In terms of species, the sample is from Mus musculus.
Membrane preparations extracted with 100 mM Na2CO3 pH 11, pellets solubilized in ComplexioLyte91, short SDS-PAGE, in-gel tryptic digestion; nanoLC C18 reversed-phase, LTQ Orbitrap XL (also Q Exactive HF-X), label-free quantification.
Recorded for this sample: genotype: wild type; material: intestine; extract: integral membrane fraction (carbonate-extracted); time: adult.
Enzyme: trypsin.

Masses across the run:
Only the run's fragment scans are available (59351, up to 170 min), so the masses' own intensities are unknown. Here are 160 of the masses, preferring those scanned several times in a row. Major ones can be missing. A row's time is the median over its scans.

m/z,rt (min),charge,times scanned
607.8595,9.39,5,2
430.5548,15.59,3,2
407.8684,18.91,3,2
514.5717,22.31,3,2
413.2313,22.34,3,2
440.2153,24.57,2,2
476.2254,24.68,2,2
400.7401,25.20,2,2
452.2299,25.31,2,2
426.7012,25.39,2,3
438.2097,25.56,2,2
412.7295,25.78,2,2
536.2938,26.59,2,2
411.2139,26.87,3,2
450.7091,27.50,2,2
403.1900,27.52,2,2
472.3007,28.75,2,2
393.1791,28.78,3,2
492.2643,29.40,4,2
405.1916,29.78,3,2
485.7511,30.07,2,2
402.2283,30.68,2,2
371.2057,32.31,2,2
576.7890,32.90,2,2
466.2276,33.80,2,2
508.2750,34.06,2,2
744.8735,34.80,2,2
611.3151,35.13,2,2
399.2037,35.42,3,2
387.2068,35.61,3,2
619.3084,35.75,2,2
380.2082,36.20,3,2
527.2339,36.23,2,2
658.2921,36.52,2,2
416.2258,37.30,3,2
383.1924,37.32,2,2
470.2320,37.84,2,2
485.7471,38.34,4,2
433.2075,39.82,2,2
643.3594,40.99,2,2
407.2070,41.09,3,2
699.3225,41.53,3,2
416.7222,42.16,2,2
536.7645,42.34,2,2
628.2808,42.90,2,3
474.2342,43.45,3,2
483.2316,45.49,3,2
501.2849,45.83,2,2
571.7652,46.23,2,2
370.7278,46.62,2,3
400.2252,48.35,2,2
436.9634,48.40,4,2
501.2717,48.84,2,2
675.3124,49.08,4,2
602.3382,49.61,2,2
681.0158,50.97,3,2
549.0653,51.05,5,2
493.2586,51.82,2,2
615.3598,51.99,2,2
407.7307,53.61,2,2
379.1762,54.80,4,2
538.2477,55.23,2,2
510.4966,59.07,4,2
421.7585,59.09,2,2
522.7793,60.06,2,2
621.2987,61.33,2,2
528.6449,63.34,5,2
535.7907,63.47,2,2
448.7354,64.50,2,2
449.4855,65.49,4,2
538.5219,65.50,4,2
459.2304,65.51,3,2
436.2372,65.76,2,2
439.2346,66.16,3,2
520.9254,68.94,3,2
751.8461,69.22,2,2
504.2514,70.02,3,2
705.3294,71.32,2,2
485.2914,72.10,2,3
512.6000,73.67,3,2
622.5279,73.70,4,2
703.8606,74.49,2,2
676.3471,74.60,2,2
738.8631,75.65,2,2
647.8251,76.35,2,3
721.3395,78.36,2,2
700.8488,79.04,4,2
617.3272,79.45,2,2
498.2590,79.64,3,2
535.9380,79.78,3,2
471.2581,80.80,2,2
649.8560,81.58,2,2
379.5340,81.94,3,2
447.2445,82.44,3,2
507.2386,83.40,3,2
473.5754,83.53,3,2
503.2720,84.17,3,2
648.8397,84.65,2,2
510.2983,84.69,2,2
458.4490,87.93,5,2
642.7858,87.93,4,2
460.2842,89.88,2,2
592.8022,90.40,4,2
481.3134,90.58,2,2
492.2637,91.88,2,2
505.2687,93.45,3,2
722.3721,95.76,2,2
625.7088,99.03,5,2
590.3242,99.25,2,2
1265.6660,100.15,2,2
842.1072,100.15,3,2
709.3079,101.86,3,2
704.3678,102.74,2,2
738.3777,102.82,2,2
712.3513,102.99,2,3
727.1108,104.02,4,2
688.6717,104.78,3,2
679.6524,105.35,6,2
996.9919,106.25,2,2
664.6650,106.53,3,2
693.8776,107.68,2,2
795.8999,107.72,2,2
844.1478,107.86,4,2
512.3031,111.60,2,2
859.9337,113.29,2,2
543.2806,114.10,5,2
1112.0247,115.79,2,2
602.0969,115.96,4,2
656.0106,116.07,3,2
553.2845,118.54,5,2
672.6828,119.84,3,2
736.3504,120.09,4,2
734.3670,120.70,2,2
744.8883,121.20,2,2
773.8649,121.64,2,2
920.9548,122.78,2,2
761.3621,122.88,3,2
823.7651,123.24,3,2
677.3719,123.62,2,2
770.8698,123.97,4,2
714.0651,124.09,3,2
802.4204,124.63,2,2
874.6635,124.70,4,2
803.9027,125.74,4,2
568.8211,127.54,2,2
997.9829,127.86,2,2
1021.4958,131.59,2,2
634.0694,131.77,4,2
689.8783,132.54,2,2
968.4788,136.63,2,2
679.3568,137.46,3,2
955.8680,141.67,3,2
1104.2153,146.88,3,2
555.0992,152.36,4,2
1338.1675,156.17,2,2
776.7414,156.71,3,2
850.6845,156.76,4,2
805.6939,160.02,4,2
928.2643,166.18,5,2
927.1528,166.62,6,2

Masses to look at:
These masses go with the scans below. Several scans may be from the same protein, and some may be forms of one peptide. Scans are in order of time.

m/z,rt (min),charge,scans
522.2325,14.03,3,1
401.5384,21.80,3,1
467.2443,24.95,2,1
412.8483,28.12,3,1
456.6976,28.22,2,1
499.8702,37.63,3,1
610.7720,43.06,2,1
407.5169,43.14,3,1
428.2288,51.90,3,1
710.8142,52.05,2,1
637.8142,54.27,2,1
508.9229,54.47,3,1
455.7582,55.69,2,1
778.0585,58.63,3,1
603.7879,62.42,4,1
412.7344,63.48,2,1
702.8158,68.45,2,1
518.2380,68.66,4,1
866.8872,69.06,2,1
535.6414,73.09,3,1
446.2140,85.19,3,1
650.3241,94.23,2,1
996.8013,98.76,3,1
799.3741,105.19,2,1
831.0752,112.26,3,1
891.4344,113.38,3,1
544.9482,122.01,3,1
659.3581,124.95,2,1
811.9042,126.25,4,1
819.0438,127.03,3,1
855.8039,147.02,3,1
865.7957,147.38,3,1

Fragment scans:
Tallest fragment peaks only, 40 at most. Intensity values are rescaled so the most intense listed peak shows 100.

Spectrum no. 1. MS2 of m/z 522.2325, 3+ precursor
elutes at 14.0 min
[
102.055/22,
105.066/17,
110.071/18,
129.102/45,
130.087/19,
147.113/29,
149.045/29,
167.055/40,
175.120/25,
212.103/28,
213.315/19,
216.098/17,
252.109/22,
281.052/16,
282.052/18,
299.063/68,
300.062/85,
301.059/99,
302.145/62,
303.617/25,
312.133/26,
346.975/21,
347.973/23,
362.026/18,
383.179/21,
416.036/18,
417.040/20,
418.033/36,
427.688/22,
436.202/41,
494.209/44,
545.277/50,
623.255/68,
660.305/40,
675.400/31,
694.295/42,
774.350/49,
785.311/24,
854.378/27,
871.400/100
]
Interpretation: NHNQEAPNDQNQR
Estimated confidence: secure
Peak annotations: {"y7": 871.400, "b5": 623.255, "y4": 545.277, "y6": 774.350, "b4": 494.209, "b6": 694.295, "y7++": 436.202, "y5": 660.305, "PN internal": 212.103, "y7-NH3": 854.378, "b5++": 312.133, "b5-NH3++": 303.617, "y1": 175.120, "imm E": 102.055, "b2": 252.109, "y7-NH3++": 427.688, "imm H": 110.071}

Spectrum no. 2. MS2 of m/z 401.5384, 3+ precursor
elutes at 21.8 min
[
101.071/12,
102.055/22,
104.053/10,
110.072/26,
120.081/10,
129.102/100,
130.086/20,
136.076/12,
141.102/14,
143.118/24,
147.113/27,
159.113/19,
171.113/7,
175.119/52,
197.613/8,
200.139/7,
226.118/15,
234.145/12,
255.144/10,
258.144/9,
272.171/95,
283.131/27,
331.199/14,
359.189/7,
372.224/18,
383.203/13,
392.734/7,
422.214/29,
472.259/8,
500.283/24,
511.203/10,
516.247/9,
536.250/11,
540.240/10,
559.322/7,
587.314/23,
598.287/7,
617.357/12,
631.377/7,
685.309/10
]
Interpretation: AKEEGTSVEPR
Estimated confidence: secure
Peak annotations: {"y2": 272.171, "y1": 175.119, "y4": 500.283, "y5": 587.314, "imm E": 102.055, "y3-H2O": 383.203, "b7-H2O": 685.309, "y2-NH3": 255.144, "b2": 200.139, "b6-H2O": 598.287}

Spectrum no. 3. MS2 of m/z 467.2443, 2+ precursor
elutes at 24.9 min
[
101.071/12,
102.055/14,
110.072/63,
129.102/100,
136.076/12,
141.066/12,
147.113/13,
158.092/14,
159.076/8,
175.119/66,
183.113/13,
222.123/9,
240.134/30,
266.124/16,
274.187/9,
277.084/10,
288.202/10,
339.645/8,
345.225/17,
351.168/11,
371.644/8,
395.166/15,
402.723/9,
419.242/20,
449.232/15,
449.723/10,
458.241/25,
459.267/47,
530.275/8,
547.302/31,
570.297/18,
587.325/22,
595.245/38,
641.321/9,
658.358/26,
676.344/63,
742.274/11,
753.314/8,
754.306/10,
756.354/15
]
Interpretation: EKEQMLR
Estimated confidence: secure
Peak annotations: {"y1": 175.119, "y5": 676.344, "y4": 547.302, "b2-H2O": 240.134, "prec-H2O++": 458.241, "y3": 419.242, "y1-NH3": 158.092, "a1": 102.055, "imm Q": 101.071, "y2": 288.202, "y6++": 402.723, "y4-NH3": 530.275}
Further peaks fit a co-eluting peptide: HQEAEM[Oxidation]AQNAVR (3+, m/z 467.22): b2 266.124, y2 274.187, y3 345.225, b3 395.166, y4 459.267, y5 587.325, b5 595.245, y6 658.358

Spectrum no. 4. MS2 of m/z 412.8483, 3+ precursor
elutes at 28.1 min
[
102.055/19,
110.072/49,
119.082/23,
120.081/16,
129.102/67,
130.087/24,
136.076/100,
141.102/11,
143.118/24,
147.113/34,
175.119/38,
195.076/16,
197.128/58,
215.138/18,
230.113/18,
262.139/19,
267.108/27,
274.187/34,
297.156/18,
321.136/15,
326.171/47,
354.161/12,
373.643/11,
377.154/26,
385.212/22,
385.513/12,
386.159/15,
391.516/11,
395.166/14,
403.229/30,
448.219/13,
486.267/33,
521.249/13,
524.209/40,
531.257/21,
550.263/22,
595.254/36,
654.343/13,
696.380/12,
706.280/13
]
Interpretation: HEQEYM[Oxidation]EVR
Estimated confidence: secure
Peak annotations: {"imm Y": 136.076, "imm H": 110.072, "b4": 524.209, "y1": 175.119, "y2": 274.187, "y4-CH4SO": 486.267, "y3": 403.229, "b2": 267.108, "b3-H2O": 377.154, "y4": 550.263, "imm E": 102.055, "b3": 395.166, "prec-CH4SO+++": 391.516}

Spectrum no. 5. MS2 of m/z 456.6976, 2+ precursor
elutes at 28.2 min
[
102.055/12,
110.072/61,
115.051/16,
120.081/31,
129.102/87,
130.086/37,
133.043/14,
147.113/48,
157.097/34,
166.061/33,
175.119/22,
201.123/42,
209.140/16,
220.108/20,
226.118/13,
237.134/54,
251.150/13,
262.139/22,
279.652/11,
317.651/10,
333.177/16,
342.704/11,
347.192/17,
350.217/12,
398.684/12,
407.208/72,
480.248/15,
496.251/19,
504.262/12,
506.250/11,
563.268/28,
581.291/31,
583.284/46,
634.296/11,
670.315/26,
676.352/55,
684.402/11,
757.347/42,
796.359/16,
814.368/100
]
Interpretation: GGGC[Carbamidomethyl]TFADK
Estimated confidence: secure
Peak annotations: {"y1-H2O": 129.102, "y1": 147.113, "y1-NH3": 130.086, "imm F": 120.081, "y5": 581.291, "y2": 262.139, "y3": 333.177, "b2": 115.051, "y4": 480.248, "imm C(cam)": 133.043}

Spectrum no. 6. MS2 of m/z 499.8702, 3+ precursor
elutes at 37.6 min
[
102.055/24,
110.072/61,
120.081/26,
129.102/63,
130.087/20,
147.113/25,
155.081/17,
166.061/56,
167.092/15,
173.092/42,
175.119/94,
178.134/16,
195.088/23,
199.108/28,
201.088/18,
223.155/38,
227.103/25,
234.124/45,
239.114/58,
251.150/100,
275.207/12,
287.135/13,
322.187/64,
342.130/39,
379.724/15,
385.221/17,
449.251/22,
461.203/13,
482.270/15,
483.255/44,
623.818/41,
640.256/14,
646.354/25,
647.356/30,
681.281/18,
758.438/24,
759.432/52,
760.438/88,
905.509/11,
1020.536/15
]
Interpretation: AEEDEDKEDDFR
Estimated confidence: probable
Peak annotations: {"y1": 175.119, "y2": 322.187, "a2": 173.092, "imm F": 120.081, "imm E": 102.055, "y5": 681.281, "b2": 201.088, "y10-H2O++": 640.256}

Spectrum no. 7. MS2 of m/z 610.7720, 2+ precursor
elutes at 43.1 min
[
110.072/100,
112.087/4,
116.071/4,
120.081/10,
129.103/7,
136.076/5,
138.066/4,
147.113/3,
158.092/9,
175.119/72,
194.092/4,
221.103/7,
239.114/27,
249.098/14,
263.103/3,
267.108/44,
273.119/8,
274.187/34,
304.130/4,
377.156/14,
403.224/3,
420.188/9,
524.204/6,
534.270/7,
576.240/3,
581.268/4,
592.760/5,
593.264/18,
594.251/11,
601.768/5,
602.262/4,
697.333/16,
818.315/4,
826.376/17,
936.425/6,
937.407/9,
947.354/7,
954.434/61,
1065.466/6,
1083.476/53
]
Relative to scan 4, this peptide measures about 15.99 Da lighter. Recurring here: that scan's b2, b4, y1 and y2. Moved by the same mass: that scan's y4 to 534.270.
Interpretation: HEQEYMEVR
Estimated confidence: secure
Peak annotations: {"imm H": 110.072, "y1": 175.119, "y7": 954.434, "y8": 1083.476, "b2": 267.108, "y2": 274.187, "a2": 239.114, "y6": 826.376, "y5": 697.333, "b2-H2O": 249.098, "b3-H2O": 377.156, "y7-NH3": 937.407, "y1-NH3": 158.092, "b7": 947.354, "y4": 534.270, "y8-H2O": 1065.466, "y7-H2O": 936.425, "b4": 524.204, "prec-H2O++": 601.768, "imm Y": 136.076, "prec-NH3++": 602.262, "imm R-NH3": 112.087, "b6": 818.315}

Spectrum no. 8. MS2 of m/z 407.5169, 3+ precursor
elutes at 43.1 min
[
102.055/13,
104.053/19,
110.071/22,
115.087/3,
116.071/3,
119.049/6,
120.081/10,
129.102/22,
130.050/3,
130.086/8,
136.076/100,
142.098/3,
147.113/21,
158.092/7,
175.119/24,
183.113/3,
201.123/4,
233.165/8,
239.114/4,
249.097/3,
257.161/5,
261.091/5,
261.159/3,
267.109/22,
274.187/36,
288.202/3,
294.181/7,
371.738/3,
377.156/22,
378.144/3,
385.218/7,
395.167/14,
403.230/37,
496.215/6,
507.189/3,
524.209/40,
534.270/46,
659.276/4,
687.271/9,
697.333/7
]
Same neutral mass as scan 7, in a different charge state and at about the same time. Recurring here: that scan's b2, b4, y1, y2, y4 and y5.
Interpretation: HEQEYMEVR
Estimated confidence: secure
Peak annotations: {"imm Y": 136.076, "y4": 534.270, "b4": 524.209, "y3": 403.230, "y2": 274.187, "y1": 175.119, "imm H": 110.071, "b2": 267.109, "b3-H2O": 377.156, "imm M": 104.053, "b3": 395.167, "imm E": 102.055, "b5": 687.271, "y3-H2O": 385.218, "y5": 697.333, "y1-NH3": 158.092, "a4": 496.215, "ME internal": 261.091, "y2-NH3": 257.161, "a2": 239.114, "a5": 659.276, "b2-H2O": 249.097, "b3-NH3": 378.144}

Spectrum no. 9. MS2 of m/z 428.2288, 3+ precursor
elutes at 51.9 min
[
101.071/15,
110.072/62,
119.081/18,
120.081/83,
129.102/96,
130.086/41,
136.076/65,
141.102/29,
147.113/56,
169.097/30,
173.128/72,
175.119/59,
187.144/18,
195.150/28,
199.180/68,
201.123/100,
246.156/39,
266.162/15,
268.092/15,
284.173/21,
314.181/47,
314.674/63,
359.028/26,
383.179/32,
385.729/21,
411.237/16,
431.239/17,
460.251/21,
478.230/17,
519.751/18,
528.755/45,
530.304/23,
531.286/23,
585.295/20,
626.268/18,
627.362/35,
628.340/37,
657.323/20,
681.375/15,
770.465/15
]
Interpretation: ILTC[Carbamidomethyl]NHIFHK
Estimated confidence: secure
Peak annotations: {"y1-H2O": 129.102, "imm F": 120.081, "a2": 199.180, "imm H": 110.072, "y1": 147.113, "y8++": 528.755, "y1-NH3": 130.086, "y2": 284.173, "y9++": 585.295, "y8-H2O++": 519.751, "y3": 431.239, "y7++": 478.230, "y5": 681.375, "y2-H2O": 266.162}

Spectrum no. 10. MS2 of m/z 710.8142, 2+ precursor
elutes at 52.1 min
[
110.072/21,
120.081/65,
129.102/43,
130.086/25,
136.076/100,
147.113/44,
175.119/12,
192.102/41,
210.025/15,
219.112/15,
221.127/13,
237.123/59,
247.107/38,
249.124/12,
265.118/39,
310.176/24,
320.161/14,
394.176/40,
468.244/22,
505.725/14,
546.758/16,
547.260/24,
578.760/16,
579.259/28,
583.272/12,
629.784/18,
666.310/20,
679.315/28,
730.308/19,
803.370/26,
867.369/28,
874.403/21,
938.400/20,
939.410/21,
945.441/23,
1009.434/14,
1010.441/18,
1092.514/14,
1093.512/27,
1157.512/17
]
Interpretation: YTFAAHM[Oxidation]DGTYK
Estimated confidence: secure
Peak annotations: {"imm Y": 136.076, "imm F": 120.081, "a2": 237.123, "y1": 147.113, "y1-H2O": 129.102, "b3-H2O": 394.176, "b2": 265.118, "b2-H2O": 247.107, "y7": 867.369, "y7-CH4SO": 803.370, "y1-NH3": 130.086, "y2": 310.176, "y9-CH4SO": 945.441, "y4": 468.244, "y8-CH4SO": 874.403, "imm H": 110.072, "y8 iso1": 939.410, "y6-CH4SO": 666.310, "y8": 938.400, "y6": 730.308, "y9 iso1": 1010.441, "y10++": 578.760, "y10-CH4SO++": 546.758, "FA internal": 219.112, "TFA internal": 320.161, "y10-CH4SO": 1092.514, "y9": 1009.434, "TF-CO internal": 221.127, "TF internal": 249.124, "y5": 583.272}

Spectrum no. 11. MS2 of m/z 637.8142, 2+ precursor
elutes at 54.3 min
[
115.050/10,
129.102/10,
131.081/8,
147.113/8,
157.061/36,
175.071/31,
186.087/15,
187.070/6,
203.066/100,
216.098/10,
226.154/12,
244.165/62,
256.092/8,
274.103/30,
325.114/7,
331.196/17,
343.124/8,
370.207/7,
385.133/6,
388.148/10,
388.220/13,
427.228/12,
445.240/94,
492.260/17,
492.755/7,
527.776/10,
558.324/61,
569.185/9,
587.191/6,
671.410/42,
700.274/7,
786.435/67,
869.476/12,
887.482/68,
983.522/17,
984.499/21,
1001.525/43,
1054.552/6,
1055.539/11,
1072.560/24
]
Interpretation: SDANTDLIGGSPK
Estimated confidence: secure
Peak annotations: {"b2": 203.066, "y5": 445.240, "y9": 887.482, "y8": 786.435, "y2": 244.165, "y6": 558.324, "y10": 1001.525, "y7": 671.410, "a2": 175.071, "b3": 274.103, "y11": 1072.560, "y10-NH3": 984.499, "y10-H2O++": 492.260, "y3": 331.196, "y10-H2O": 983.522, "AN internal": 186.087, "y4": 388.220, "y2-H2O": 226.154, "y5-H2O": 427.228, "y9-H2O": 869.476, "y11-NH3": 1055.539, "b4": 388.148, "y1-H2O": 129.102, "y11-H2O++": 527.776, "NT internal": 216.098, "GG internal": 115.050, "b3-H2O": 256.092, "y1": 147.113, "y4-H2O": 370.207, "b7-NH3": 700.274, "y10-NH3++": 492.755, "b6-NH3": 587.191, "y11-H2O": 1054.552, "DA internal": 187.070}

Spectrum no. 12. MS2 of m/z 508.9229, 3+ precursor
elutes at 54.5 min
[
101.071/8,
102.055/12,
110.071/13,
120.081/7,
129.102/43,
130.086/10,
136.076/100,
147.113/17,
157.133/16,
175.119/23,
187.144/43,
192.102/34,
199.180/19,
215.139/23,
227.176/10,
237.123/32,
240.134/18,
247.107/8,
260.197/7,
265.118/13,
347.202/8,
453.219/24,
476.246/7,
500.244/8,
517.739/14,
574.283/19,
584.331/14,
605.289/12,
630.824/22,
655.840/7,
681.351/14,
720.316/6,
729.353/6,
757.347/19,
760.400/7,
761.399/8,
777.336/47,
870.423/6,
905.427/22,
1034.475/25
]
Interpretation: YTLIEKGDEETAR
Estimated confidence: secure
Peak annotations: {"imm Y": 136.076, "y7": 777.336, "TL-CO internal": 187.144, "a2": 237.123, "y9": 1034.475, "y8++": 453.219, "y1": 175.119, "TL internal": 215.139, "y11++": 630.824, "y8": 905.427, "LI-CO internal": 199.180, "y10++": 574.283, "y9++": 517.739, "y12++": 681.351, "b2": 265.118, "y5": 605.289, "imm E": 102.055, "LI internal": 227.176, "b2-H2O": 247.107, "y3": 347.202, "y4": 476.246, "y6": 720.316}

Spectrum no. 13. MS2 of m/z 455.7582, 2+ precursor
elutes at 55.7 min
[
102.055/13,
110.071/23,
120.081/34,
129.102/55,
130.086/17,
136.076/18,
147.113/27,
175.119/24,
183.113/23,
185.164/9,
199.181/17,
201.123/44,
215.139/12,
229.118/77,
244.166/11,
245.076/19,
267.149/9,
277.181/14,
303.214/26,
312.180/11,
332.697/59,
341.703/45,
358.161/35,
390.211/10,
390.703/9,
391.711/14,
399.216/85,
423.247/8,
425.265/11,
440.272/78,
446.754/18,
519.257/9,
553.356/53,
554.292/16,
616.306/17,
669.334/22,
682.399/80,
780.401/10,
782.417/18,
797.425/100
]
Interpretation: no reliable match

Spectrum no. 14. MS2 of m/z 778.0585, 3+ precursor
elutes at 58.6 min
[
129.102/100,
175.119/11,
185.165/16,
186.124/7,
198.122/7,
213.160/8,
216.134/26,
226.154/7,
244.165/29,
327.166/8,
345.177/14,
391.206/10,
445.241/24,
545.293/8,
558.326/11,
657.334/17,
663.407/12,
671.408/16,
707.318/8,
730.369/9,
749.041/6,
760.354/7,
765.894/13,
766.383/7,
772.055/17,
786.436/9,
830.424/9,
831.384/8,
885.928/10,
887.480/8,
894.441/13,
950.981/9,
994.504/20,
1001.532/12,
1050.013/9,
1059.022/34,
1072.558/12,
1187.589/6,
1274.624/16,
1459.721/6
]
Relative to scan 11, the neutral mass is about 1057.54 Da heavier. The peaks in common include that scan's y2, y5, y6, y7, y8, y9, y10 and y11.
Interpretation: SKESLQEAGKSDANTDLIGGSPK
Estimated confidence: secure
Peak annotations: {"y1-H2O": 129.102, "y21++": 1059.022, "y2": 244.165, "b2": 216.134, "y5": 445.241, "y20++": 994.504, "prec-H2O+++": 772.055, "y7": 671.408, "y13": 1274.624, "b3": 345.177, "y16++": 765.894, "y18++": 894.441, "y10": 1001.532, "y11": 1072.558, "y6": 558.326, "y18-NH3++": 885.928, "y8": 786.436, "y17++": 830.424, "y19++": 950.981, "y15++": 730.369, "y21-H2O++": 1050.013, "y9": 887.480, "b3-H2O": 327.166, "b5": 545.293, "b16++": 831.384, "y2-H2O": 226.154, "b2-H2O": 198.122, "GK internal": 186.124, "y12": 1187.589, "y15": 1459.721}

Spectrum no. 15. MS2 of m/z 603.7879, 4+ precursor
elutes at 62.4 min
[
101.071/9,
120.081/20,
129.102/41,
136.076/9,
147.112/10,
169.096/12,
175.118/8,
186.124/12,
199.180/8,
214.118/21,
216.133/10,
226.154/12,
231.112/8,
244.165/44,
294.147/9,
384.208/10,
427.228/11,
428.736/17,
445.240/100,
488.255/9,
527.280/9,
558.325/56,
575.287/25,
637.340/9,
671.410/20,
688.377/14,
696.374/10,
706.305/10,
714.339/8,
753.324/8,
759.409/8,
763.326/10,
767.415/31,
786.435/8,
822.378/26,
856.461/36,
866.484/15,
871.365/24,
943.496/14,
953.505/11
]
Against scan 14, this peptide measures about 79.97 Da heavier. Recurring here: scan 14's b2, y2, y5, y6, y7 and y8. Moved by the same mass, divided by the ion's charge: that scan's b16++ to 871.365.
Interpretation: SKES[Phospho]LQEAGKSDANTDLIGGSPK
Estimated confidence: favoured
Alternative assignments: S[Phospho]KESLQEAGKSDANTDLIGGSPK (outside chance); SKESLQEAGKS[Phospho]DANTDLIGGSPK (outside chance)
Peak annotations, assuming the first: {"y5": 445.240, "y6": 558.325, "y2": 244.165, "y1-H2O": 129.102, "b16-H3PO4++": 822.378, "b16++": 871.365, "y5-H2O++": 214.118, "y7": 671.410, "GK internal": 186.124, "y2-H2O": 226.154, "y5-H2O": 427.228, "y1": 147.112, "b2": 216.133, "b13++": 706.305, "b14++": 763.326, "b5-H3PO4": 527.280, "imm Q": 101.071, "b6": 753.324, "y8": 786.435, "b14-H3PO4++": 714.339}

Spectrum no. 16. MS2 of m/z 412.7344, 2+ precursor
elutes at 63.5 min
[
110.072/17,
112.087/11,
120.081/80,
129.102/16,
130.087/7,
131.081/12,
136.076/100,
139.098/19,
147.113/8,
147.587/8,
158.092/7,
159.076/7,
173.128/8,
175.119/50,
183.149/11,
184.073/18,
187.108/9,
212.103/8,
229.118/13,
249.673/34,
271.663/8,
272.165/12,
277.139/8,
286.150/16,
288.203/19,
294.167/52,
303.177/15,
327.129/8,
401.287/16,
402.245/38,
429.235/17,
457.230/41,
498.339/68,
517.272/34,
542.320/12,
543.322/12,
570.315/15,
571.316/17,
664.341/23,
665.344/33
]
Interpretation: [Gln->pyro-Glu]-QGASPILR
Estimated confidence: secure
Peak annotations: {"y4": 498.339, "y1": 175.119, "y4++": 249.673, "y2": 288.203, "y3": 401.287, "imm R-NH3": 112.087, "b4": 327.129, "a3": 212.103, "y1-NH3": 158.092}
Further peaks fit a co-eluting peptide: RHYLFDVQR (3+, m/z 411.89): b2 294.167, y2 303.177, y3 402.245, b3 457.230, y4 517.272, b4 570.315, y5 664.341

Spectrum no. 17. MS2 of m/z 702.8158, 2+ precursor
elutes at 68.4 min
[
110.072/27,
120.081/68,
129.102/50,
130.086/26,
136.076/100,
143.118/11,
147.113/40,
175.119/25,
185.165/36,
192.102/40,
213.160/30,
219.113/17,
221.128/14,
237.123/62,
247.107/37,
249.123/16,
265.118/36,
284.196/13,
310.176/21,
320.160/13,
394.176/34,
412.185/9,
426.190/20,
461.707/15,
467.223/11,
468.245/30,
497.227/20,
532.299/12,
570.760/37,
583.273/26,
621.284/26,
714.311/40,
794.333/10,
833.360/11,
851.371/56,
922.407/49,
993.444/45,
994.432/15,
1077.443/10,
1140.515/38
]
Relative to scan 10, the neutral mass is about 16.00 Da lighter. Recurring here: scan 10's b2, y1, y2, y4 and y5. Moved by the same mass, divided by the ion's charge: scan 10's y6 to 714.311, y7 to 851.371, y8 to 922.407, y9 to 993.444, y10++ to 570.760.
Interpretation: YTFAAHMDGTYK
Estimated confidence: secure
Peak annotations: {"imm Y": 136.076, "imm F": 120.081, "a2": 237.123, "y7": 851.371, "y1-H2O": 129.102, "y8": 922.407, "y9": 993.444, "y1": 147.113, "y6": 714.311, "y10": 1140.515, "y10++": 570.760, "b2-H2O": 247.107, "b2": 265.118, "b3-H2O": 394.176, "y4": 468.245, "imm H": 110.072, "y1-NH3": 130.086, "y11++": 621.284, "y5": 583.273, "y2": 310.176, "y7++": 426.190, "y9++": 497.227, "FA internal": 219.113, "TF internal": 249.123, "y8++": 461.707, "TF-CO internal": 221.128, "TFA internal": 320.160, "y7-H2O": 833.360, "b10-H2O": 1077.443, "b3": 412.185}

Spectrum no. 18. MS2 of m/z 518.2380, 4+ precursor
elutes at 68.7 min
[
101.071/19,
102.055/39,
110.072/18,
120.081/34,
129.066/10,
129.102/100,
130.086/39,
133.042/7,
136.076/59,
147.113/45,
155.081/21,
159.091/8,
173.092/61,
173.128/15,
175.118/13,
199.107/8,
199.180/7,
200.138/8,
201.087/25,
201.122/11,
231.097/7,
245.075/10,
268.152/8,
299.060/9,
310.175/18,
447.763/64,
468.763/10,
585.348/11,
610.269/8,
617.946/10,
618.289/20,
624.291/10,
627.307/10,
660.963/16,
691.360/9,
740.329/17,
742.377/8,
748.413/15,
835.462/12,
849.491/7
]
Interpretation: AEEDEDKEDDFRAPLYK
Estimated confidence: probable
Peak annotations: {"y1-H2O": 129.102, "y7++": 447.763, "a2": 173.092, "imm Y": 136.076, "y1": 147.113, "imm E": 102.055, "y1-NH3": 130.086, "imm F": 120.081, "b2": 201.087, "y2": 310.175, "ED internal": 245.075, "y10++": 627.307, "y11++": 691.360}

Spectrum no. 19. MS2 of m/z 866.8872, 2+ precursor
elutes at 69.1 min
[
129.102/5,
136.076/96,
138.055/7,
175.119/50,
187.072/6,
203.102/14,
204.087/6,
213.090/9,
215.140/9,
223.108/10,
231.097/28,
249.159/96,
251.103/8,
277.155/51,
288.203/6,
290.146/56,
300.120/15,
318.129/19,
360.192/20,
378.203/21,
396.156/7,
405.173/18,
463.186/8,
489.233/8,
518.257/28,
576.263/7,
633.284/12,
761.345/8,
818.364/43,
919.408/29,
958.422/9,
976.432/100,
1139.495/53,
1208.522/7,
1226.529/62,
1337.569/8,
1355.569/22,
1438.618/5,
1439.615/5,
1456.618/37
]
Interpretation: YLTESYGTGQDIDDR
Estimated confidence: secure
Peak annotations: {"y9": 976.432, "a2": 249.159, "imm Y": 136.076, "y11": 1226.529, "y2": 290.146, "y10": 1139.495, "b2": 277.155, "y1": 175.119, "y7": 818.364, "y13": 1456.618, "y8": 919.408, "TE internal": 231.097, "y4": 518.257, "y12": 1355.569, "b3": 378.203, "b3-H2O": 360.192, "TES internal": 318.129, "y3": 405.173, "TES-H2O internal": 300.120, "TE-CO internal": 203.102, "y5": 633.284, "SY-CO internal": 223.108, "LT internal": 215.140, "y9-H2O": 958.422, "y6": 761.345, "SY internal": 251.103, "b4-H2O": 489.233, "y12-H2O": 1337.569, "y11-H2O": 1208.522, "b5-H2O": 576.263, "y13-H2O iso1": 1439.615, "y13-H2O": 1438.618}

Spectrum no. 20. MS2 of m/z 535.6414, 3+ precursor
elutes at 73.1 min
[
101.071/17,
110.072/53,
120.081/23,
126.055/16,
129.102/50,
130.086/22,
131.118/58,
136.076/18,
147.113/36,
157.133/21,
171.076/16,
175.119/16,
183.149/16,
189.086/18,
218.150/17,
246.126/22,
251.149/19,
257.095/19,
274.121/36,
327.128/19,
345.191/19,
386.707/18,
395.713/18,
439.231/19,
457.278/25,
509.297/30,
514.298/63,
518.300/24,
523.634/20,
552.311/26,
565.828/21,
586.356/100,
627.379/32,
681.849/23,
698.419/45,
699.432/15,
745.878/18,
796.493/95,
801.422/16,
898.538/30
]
Interpretation: QSGAIIHTVALGPAAAK
Estimated confidence: secure
Peak annotations: {"y6": 514.298, "imm H": 110.072, "y1-H2O": 129.102, "y8": 698.419, "y1": 147.113, "y7": 627.379, "y11-H2O++": 509.297, "y10": 898.538, "b6-H2O": 552.311, "y5": 457.278, "y11++": 518.300, "y1-NH3": 130.086, "b7-H2O++": 345.191, "b4-NH3": 327.128, "IH internal": 251.149, "b5-H2O": 439.231, "b8-H2O++": 395.713, "y2": 218.150, "a1": 101.071}

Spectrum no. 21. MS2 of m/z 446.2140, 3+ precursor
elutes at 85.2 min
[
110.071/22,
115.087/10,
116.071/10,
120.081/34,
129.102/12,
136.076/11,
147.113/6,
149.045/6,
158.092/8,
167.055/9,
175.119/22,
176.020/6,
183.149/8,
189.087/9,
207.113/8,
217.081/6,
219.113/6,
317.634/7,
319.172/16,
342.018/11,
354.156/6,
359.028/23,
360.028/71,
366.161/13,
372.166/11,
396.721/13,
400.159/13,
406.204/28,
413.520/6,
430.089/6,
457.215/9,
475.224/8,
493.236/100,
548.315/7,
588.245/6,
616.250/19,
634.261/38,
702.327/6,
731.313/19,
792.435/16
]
Interpretation: SFHFDPLSSGSR
Estimated confidence: secure
Peak annotations: {"y5": 493.236, "b5": 634.261, "imm F": 120.081, "y4": 406.204, "imm H": 110.071, "y1": 175.119, "b5-H2O": 616.250, "b6": 731.313, "y3": 319.172, "HFD internal": 400.159, "b6++": 366.161, "b3": 372.166, "b8-H2O++": 457.215, "y5-H2O": 475.224, "y1-NH3": 158.092, "a2": 207.113, "b5++": 317.634, "b3-H2O": 354.156}

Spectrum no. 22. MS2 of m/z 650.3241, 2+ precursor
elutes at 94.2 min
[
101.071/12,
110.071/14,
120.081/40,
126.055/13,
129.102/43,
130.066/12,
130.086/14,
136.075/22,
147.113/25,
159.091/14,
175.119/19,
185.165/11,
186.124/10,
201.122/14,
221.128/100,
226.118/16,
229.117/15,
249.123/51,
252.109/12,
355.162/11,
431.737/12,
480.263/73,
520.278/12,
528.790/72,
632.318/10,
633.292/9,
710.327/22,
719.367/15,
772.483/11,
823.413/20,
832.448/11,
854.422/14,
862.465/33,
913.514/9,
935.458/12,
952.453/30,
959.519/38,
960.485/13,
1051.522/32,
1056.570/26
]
Interpretation: TFVEINC[Carbamidomethyl]AFAK
Estimated confidence: secure
Peak annotations: {"a2": 221.128, "b2": 249.123, "y1-H2O": 129.102, "imm F": 120.081, "y9": 1051.522, "y8": 952.453, "y1": 147.113, "y6": 710.327, "y7": 823.413, "y1-NH3": 130.086, "y2-NH3": 201.122}

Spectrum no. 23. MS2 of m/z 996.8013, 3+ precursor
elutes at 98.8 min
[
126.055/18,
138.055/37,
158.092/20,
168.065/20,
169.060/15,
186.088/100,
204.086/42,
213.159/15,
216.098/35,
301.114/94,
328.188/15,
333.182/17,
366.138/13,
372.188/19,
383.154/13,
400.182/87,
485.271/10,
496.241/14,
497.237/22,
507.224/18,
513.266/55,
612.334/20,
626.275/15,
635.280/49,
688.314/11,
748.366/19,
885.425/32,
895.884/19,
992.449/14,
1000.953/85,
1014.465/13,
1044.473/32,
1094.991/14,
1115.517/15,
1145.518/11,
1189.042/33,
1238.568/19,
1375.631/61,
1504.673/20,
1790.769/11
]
Interpretation: NADVLVSTTSPLGNDEPYTEHIGAC[Propionamide]GEK
Estimated confidence: favoured
Peak annotations: {"b2": 186.088, "b3": 301.114, "b4": 400.182, "y18++": 1000.953, "y12": 1375.631, "b5": 513.266, "y6": 635.280, "y22++": 1189.042, "y19++": 1044.473, "y8": 885.425, "PLGND internal": 497.237, "b6": 612.334, "a2": 158.092, "y13": 1504.673, "y7": 748.366, "y16++": 895.884, "a4": 372.188, "y23++": 1238.568, "y4": 507.224, "b2-NH3": 169.060, "y10": 1115.517, "VL internal": 213.159, "PLGNDE internal": 626.275, "DVL internal": 328.188, "b5-NH3": 496.241, "y20++": 1094.991, "y18-NH3++": 992.449, "b4-NH3": 383.154, "y9": 1014.465, "y16": 1790.769, "y21++": 1145.518, "y12++": 688.314, "a5": 485.271}

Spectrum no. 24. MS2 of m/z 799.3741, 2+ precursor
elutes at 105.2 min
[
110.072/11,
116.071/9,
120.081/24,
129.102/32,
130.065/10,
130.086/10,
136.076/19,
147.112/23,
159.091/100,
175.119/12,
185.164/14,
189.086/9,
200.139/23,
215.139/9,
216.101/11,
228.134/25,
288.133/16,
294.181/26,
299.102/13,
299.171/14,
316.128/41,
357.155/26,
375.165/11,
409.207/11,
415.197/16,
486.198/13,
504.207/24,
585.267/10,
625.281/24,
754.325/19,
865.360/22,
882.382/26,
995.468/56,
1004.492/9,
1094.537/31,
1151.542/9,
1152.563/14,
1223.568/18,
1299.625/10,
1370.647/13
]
Interpretation: STWEVIQESEDFK
Estimated confidence: secure
Peak annotations: {"imm W": 159.091, "y8": 995.468, "WE internal": 316.128, "y1-H2O": 129.102, "y9": 1094.537, "b3-H2O": 357.155, "y7": 882.382, "y2": 294.181, "y5": 625.281, "b4": 504.207, "imm F": 120.081, "y1": 147.112, "y7-NH3": 865.360, "y6": 754.325, "y10": 1223.568, "TW internal": 288.133, "WEV internal": 415.197, "b4-H2O": 486.198, "y3": 409.207, "b3": 375.165, "b5-H2O": 585.267, "y1-NH3": 130.086, "b2": 189.086}

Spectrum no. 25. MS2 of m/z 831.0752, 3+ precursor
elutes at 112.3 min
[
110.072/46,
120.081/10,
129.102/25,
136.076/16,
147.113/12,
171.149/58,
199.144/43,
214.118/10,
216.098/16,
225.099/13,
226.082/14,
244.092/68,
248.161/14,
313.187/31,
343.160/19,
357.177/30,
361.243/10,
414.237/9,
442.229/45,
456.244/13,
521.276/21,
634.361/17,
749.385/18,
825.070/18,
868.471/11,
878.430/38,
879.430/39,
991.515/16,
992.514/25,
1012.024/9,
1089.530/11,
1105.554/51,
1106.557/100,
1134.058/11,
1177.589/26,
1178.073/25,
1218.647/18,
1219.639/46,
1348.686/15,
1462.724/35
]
Interpretation: HSEDTADRPPLHFNDLLGFGPR
Estimated confidence: uncertain
Peak annotations: {"imm H": 110.072, "y21++": 1177.589, "prec-H2O+++": 825.070, "b4-H2O++": 226.082, "b2": 225.099, "y20++": 1134.058, "y15++": 868.471, "imm F": 120.081, "y18++": 1012.024}

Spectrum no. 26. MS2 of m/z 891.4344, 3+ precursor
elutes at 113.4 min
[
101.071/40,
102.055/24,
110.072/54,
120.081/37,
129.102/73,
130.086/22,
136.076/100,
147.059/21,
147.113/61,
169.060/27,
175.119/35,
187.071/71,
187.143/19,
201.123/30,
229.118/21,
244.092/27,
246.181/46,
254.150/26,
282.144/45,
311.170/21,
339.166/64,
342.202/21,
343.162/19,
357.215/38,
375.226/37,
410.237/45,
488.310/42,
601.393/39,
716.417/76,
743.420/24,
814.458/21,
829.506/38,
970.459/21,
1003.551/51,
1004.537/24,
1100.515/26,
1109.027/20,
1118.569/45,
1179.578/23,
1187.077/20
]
Interpretation: EGLGVNEVHYVDNQDC[Propionamide]IDLIEVK
Estimated confidence: probable
Peak annotations: {"imm Y": 136.076, "y6": 716.417, "y1-H2O": 129.102, "b2": 187.071, "b4-H2O": 339.166, "y1": 147.113, "imm H": 110.072, "y8": 1003.551, "y2": 246.181, "b3-H2O": 282.144, "y9": 1118.569, "y4": 488.310, "imm Q": 101.071, "y5": 601.393, "y7": 829.506, "y3-H2O": 357.215, "y3": 375.226, "EV-CO internal": 201.123, "b2-H2O": 169.060, "NE internal": 244.092, "y18-NH3++": 1100.515, "a1": 102.055, "b11-H2O": 1179.578, "y1-NH3": 130.086, "EV internal": 229.118, "IDL internal": 342.202, "y18++": 1109.027, "y20++": 1187.077, "VNE internal": 343.162}

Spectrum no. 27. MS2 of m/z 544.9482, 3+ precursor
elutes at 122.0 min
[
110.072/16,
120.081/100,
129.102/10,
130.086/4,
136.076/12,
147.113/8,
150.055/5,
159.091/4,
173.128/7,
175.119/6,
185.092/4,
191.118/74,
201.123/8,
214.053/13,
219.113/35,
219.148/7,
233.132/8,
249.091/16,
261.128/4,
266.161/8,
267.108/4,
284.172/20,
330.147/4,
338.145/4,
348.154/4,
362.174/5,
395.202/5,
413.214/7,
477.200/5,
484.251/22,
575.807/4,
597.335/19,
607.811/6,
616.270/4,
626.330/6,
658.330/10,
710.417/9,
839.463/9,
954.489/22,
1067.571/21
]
Interpretation: AFVTM[Oxidation]LDELLAEHK
Estimated confidence: secure
Peak annotations: {"imm F": 120.081, "a2": 191.118, "b2": 219.113, "y4": 484.251, "y8": 954.489, "y9": 1067.571, "y2": 284.172, "y5": 597.335, "imm H": 110.072, "TM[Oxidation] internal": 249.091, "y1-H2O": 129.102, "y11++": 658.330, "y6": 710.417, "y7": 839.463, "VT internal": 201.123, "y1": 147.113, "y2-H2O": 266.161, "M[Oxidation]L-CO internal": 233.132, "y3": 413.214, "VT-CO internal": 173.128, "y10++": 607.811, "y11-CH4SO++": 626.330, "TM[Oxidation]L internal": 362.174, "y3-H2O": 395.202, "TM[Oxidation]LD internal": 477.200, "M[Oxidation]L internal": 261.128, "y1-NH3": 130.086, "y10-CH4SO++": 575.807, "EH internal": 267.108, "AEH internal": 338.145}

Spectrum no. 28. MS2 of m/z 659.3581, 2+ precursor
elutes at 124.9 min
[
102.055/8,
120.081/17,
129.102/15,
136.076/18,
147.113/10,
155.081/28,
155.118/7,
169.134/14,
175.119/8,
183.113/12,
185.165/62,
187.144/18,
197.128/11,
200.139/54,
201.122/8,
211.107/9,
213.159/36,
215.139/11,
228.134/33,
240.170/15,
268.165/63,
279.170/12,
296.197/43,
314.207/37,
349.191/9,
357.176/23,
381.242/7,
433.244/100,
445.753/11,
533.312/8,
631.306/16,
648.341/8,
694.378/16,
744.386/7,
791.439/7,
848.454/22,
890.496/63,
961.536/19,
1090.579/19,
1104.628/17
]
Interpretation: NLEISIDALMAK
Estimated confidence: secure
Peak annotations: {"a2": 200.139, "ISI-H2O internal": 296.197, "ISI internal": 314.207, "b2": 228.134, "b3": 357.176, "y8": 848.454, "y9": 961.536, "y10": 1090.579, "y6-NH3": 631.306, "y1-H2O": 129.102, "y1": 147.113, "b2-NH3": 211.107, "y3": 349.191, "y2-NH3": 201.122, "imm E": 102.055, "y5": 533.312, "y6": 648.341}

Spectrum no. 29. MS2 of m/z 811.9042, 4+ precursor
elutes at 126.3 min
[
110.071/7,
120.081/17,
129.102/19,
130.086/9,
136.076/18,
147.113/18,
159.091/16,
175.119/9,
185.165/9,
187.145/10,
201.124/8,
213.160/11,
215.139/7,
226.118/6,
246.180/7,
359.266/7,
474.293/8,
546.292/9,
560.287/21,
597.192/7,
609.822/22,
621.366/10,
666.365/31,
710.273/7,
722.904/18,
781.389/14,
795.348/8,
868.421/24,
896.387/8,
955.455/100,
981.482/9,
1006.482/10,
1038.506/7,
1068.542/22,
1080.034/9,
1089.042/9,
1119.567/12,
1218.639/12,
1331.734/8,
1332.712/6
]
Interpretation: KKYPTDGSEIVLLTDGEDNTISSC[Carbamidomethyl]FDLVK
Estimated confidence: secure
Peak annotations: {"y8": 955.455, "b12++": 666.365, "y7": 868.421, "b11++": 609.822, "y9": 1068.542, "b10++": 560.287, "b2++": 129.102, "imm Y": 136.076, "b13++": 722.904, "y1": 147.113, "imm F": 120.081, "y6": 781.389, "b10": 1119.567, "b11": 1218.639, "IV internal": 213.160, "b9": 1006.482, "LT-CO internal": 187.145, "y5": 621.366, "b20-H2O++": 1080.034, "b20++": 1089.042, "IV-CO internal": 185.165, "b18++": 981.482, "y1-NH3": 130.086, "y4": 474.293, "b12": 1331.734, "IS internal": 201.124, "y3": 359.266, "LT internal": 215.139, "y2": 246.180, "b19++": 1038.506}

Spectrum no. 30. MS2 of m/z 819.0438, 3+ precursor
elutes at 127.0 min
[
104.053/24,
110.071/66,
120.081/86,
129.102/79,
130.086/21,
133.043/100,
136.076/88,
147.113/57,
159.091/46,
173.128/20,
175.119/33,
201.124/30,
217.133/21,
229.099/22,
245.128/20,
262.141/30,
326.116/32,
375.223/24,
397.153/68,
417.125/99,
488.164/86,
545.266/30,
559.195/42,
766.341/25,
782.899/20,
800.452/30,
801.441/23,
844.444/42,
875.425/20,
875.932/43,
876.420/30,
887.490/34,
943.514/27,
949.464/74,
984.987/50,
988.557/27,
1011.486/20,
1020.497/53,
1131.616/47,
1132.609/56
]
Interpretation: C[Pyro-carbamidomethyl]LC[Carbamidomethyl]AAFADHTGHPFSPNTLLDK
Estimated confidence: uncertain
Peak annotations: {"imm C(cam)": 133.043, "b3": 417.125, "imm F": 120.081, "b4": 488.164, "y1-H2O": 129.102, "imm H": 110.071, "y1": 147.113, "y10": 1131.616, "b5": 559.195, "y8": 887.490, "y2": 262.141, "y7": 800.452, "y3": 375.223, "a2": 229.099, "y1-NH3": 130.086, "y16++": 875.425, "y19-NH3++": 1011.486}

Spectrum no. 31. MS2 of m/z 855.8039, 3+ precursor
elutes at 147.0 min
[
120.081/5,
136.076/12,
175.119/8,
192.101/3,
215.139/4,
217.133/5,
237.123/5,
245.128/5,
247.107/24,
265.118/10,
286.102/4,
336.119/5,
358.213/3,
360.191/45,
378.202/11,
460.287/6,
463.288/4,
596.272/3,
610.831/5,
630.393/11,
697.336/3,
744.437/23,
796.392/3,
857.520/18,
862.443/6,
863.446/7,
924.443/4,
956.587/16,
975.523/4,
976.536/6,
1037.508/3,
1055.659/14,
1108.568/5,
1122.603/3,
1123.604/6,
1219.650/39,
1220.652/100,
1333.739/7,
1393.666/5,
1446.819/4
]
Interpretation: YGDLFSLQLASESVVVLNGLTALR
Estimated confidence: secure
Peak annotations: {"y7": 744.437, "y8": 857.520, "y9": 956.587, "y10": 1055.659, "imm Y": 136.076, "y6": 630.393, "y1": 175.119, "y4": 460.287, "imm F": 120.081, "b13-H2O": 1393.666, "b3": 336.119, "b10": 1108.568, "b8": 924.443, "b5": 596.272, "b7": 796.392}
Further peaks fit a co-eluting peptide: YTLLPFLYTLFYR (2+, m/z 855.47): b2 265.118, b3 378.202, y6 862.443, y7 975.523, y8 1122.603, y9 1219.650

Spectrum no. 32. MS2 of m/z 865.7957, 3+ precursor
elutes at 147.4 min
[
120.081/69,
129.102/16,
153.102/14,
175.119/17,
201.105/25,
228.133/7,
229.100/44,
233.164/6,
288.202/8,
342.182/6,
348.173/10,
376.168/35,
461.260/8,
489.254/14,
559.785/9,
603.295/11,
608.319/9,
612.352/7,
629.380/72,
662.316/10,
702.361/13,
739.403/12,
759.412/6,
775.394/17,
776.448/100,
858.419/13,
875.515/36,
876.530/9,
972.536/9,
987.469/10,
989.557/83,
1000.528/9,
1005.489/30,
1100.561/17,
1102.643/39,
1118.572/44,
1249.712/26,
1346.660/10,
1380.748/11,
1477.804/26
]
Interpretation: ETLKEEAGFLPMFLNVFPMLLR
Estimated confidence: secure
Peak annotations: {"y6": 776.448, "y8": 989.557, "y5": 629.380, "imm F": 120.081, "PM internal": 229.100, "b10": 1118.572, "y9": 1102.643, "y7": 875.515, "PMF internal": 376.168, "b9": 1005.489, "y12": 1477.804, "y10": 1249.712, "PM-CO internal": 201.105, "y1": 175.119, "b10-H2O": 1100.561, "FLPM internal": 489.254, "PMFLNV internal": 702.361, "b8": 858.419, "y12++": 739.403, "PMFLN internal": 603.295, "y11": 1380.748, "b12": 1346.660, "b9-H2O": 987.469, "b11++": 608.319, "b10++": 559.785, "y8-NH3": 972.536, "y2": 288.202, "y5-NH3": 612.352, "LN internal": 228.133, "LPM internal": 342.182}

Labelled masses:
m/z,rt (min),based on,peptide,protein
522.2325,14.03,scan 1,NHNQEAPNDQNQR,Clca1
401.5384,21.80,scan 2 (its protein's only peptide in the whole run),AKEEGTSVEPR,Dpy19l4 (rests on one peptide)
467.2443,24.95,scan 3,EKEQMLR,Ezr
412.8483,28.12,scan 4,HEQEYM[Oxidation]EVR,Tmed2
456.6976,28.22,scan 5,GGGC[Carbamidomethyl]TFADK,Rnf128
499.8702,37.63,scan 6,AEEDEDKEDDFR,Zdhhc5
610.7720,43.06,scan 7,HEQEYMEVR,Tmed2
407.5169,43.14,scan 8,HEQEYMEVR,Tmed2
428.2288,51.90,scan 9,ILTC[Carbamidomethyl]NHIFHK,Rnf128
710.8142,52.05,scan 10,YTFAAHM[Oxidation]DGTYK,Tmed2
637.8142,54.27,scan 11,SDANTDLIGGSPK,Slc16a1
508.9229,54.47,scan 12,YTLIEKGDEETAR,Slc2a7
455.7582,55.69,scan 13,unknown,-
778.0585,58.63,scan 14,SKESLQEAGKSDANTDLIGGSPK,Slc16a1
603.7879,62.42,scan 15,SKES[Phospho]LQEAGKSDANTDLIGGSPK (site uncertain),Slc16a1
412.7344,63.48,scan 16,[Gln->pyro-Glu]-QGASPILR,Clca1
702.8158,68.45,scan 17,YTFAAHMDGTYK,Tmed2
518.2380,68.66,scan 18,AEEDEDKEDDFRAPLYK,Zdhhc5
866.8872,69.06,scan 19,YLTESYGTGQDIDDR,Myo6
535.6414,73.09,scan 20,QSGAIIHTVALGPAAAK,Clca1
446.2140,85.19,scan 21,SFHFDPLSSGSR,Zdhhc5
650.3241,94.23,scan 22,TFVEINC[Carbamidomethyl]AFAK,Slc2a7
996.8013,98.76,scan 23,NADVLVSTTSPLGNDEPYTEHIGAC[Propionamide]GEK (uncertain),"Clca1, if the peptide is right"
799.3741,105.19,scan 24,STWEVIQESEDFK,Clca1
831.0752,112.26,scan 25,HSEDTADRPPLHFNDLLGFGPR (uncertain),"Cyp2d22, if the peptide is right"
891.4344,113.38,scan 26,EGLGVNEVHYVDNQDC[Propionamide]IDLIEVK,Myo6
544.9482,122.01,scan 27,AFVTM[Oxidation]LDELLAEHK,Cyp2d22
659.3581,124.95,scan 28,NLEISIDALMAK,Myo6
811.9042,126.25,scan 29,KKYPTDGSEIVLLTDGEDNTISSC[Carbamidomethyl]FDLVK,Clca1
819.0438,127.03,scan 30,C[Pyro-carbamidomethyl]LC[Carbamidomethyl]AAFADHTGHPFSPNTLLDK (only a guess),"Cyp2d22, if the peptide is right"
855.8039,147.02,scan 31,YGDLFSLQLASESVVVLNGLTALR,Cyp2d22
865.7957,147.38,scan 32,ETLKEEAGFLPMFLNVFPMLLR,Cyp2d22

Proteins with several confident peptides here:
- Scans 1, 16, 20, 24 and 29: 5 peptides of Calcium-activated chloride channel regulator 1 (Clca1, Q9D7Z6). These scans cover residues 255-267, 272-284, 399-444 and 617-624 of its 913 residues. Scan 23 may belong here too.
- Scans 4, 7, 8, 10 and 17: 2 peptides of Transmembrane emp24 domain-containing protein 2 (Tmed2, Q9R0Q3). These scans cover residues 80-91 and 146-154 of its 201 residues.
- Scans 5 and 9: 2 peptides of E3 ubiquitin-protein ligase RNF128 (Rnf128, Q9D304). These scans cover residues 123-131 and 292-301 of its 428 residues.
- Scans 6, 18 and 21: 3 peptides of Palmitoyltransferase ZDHHC5 (Zdhhc5, Q8VDZ4). These scans cover residues 76-92 and 415-426 of its 715 residues.
- Scans 11, 14 and 15: 2 peptides of Monocarboxylate transporter 1 (Slc16a1, P53986). These scans cover residues 210-232 of its 493 residues.
- Scans 12 and 22: 2 peptides of Solute carrier family 2, facilitated glucose transporter member 7 (Slc2a7, P0C6A1). These scans cover residues 225-237 and 474-484 of its 513 residues.
- Scans 19, 26 and 28: 3 peptides of Unconventional myosin-VI (Myo6, Q64331). These scans cover residues 167-181, 499-521 and 873-884 of its 1262 residues.
- Scans 27, 31 and 32: 3 peptides of Cytochrome P450 (Cyp2d22, Q9JKY7). These scans cover residues 68-91, 214-235 and 249-262 of its 500 residues. Scans 25 and 30 may belong here too.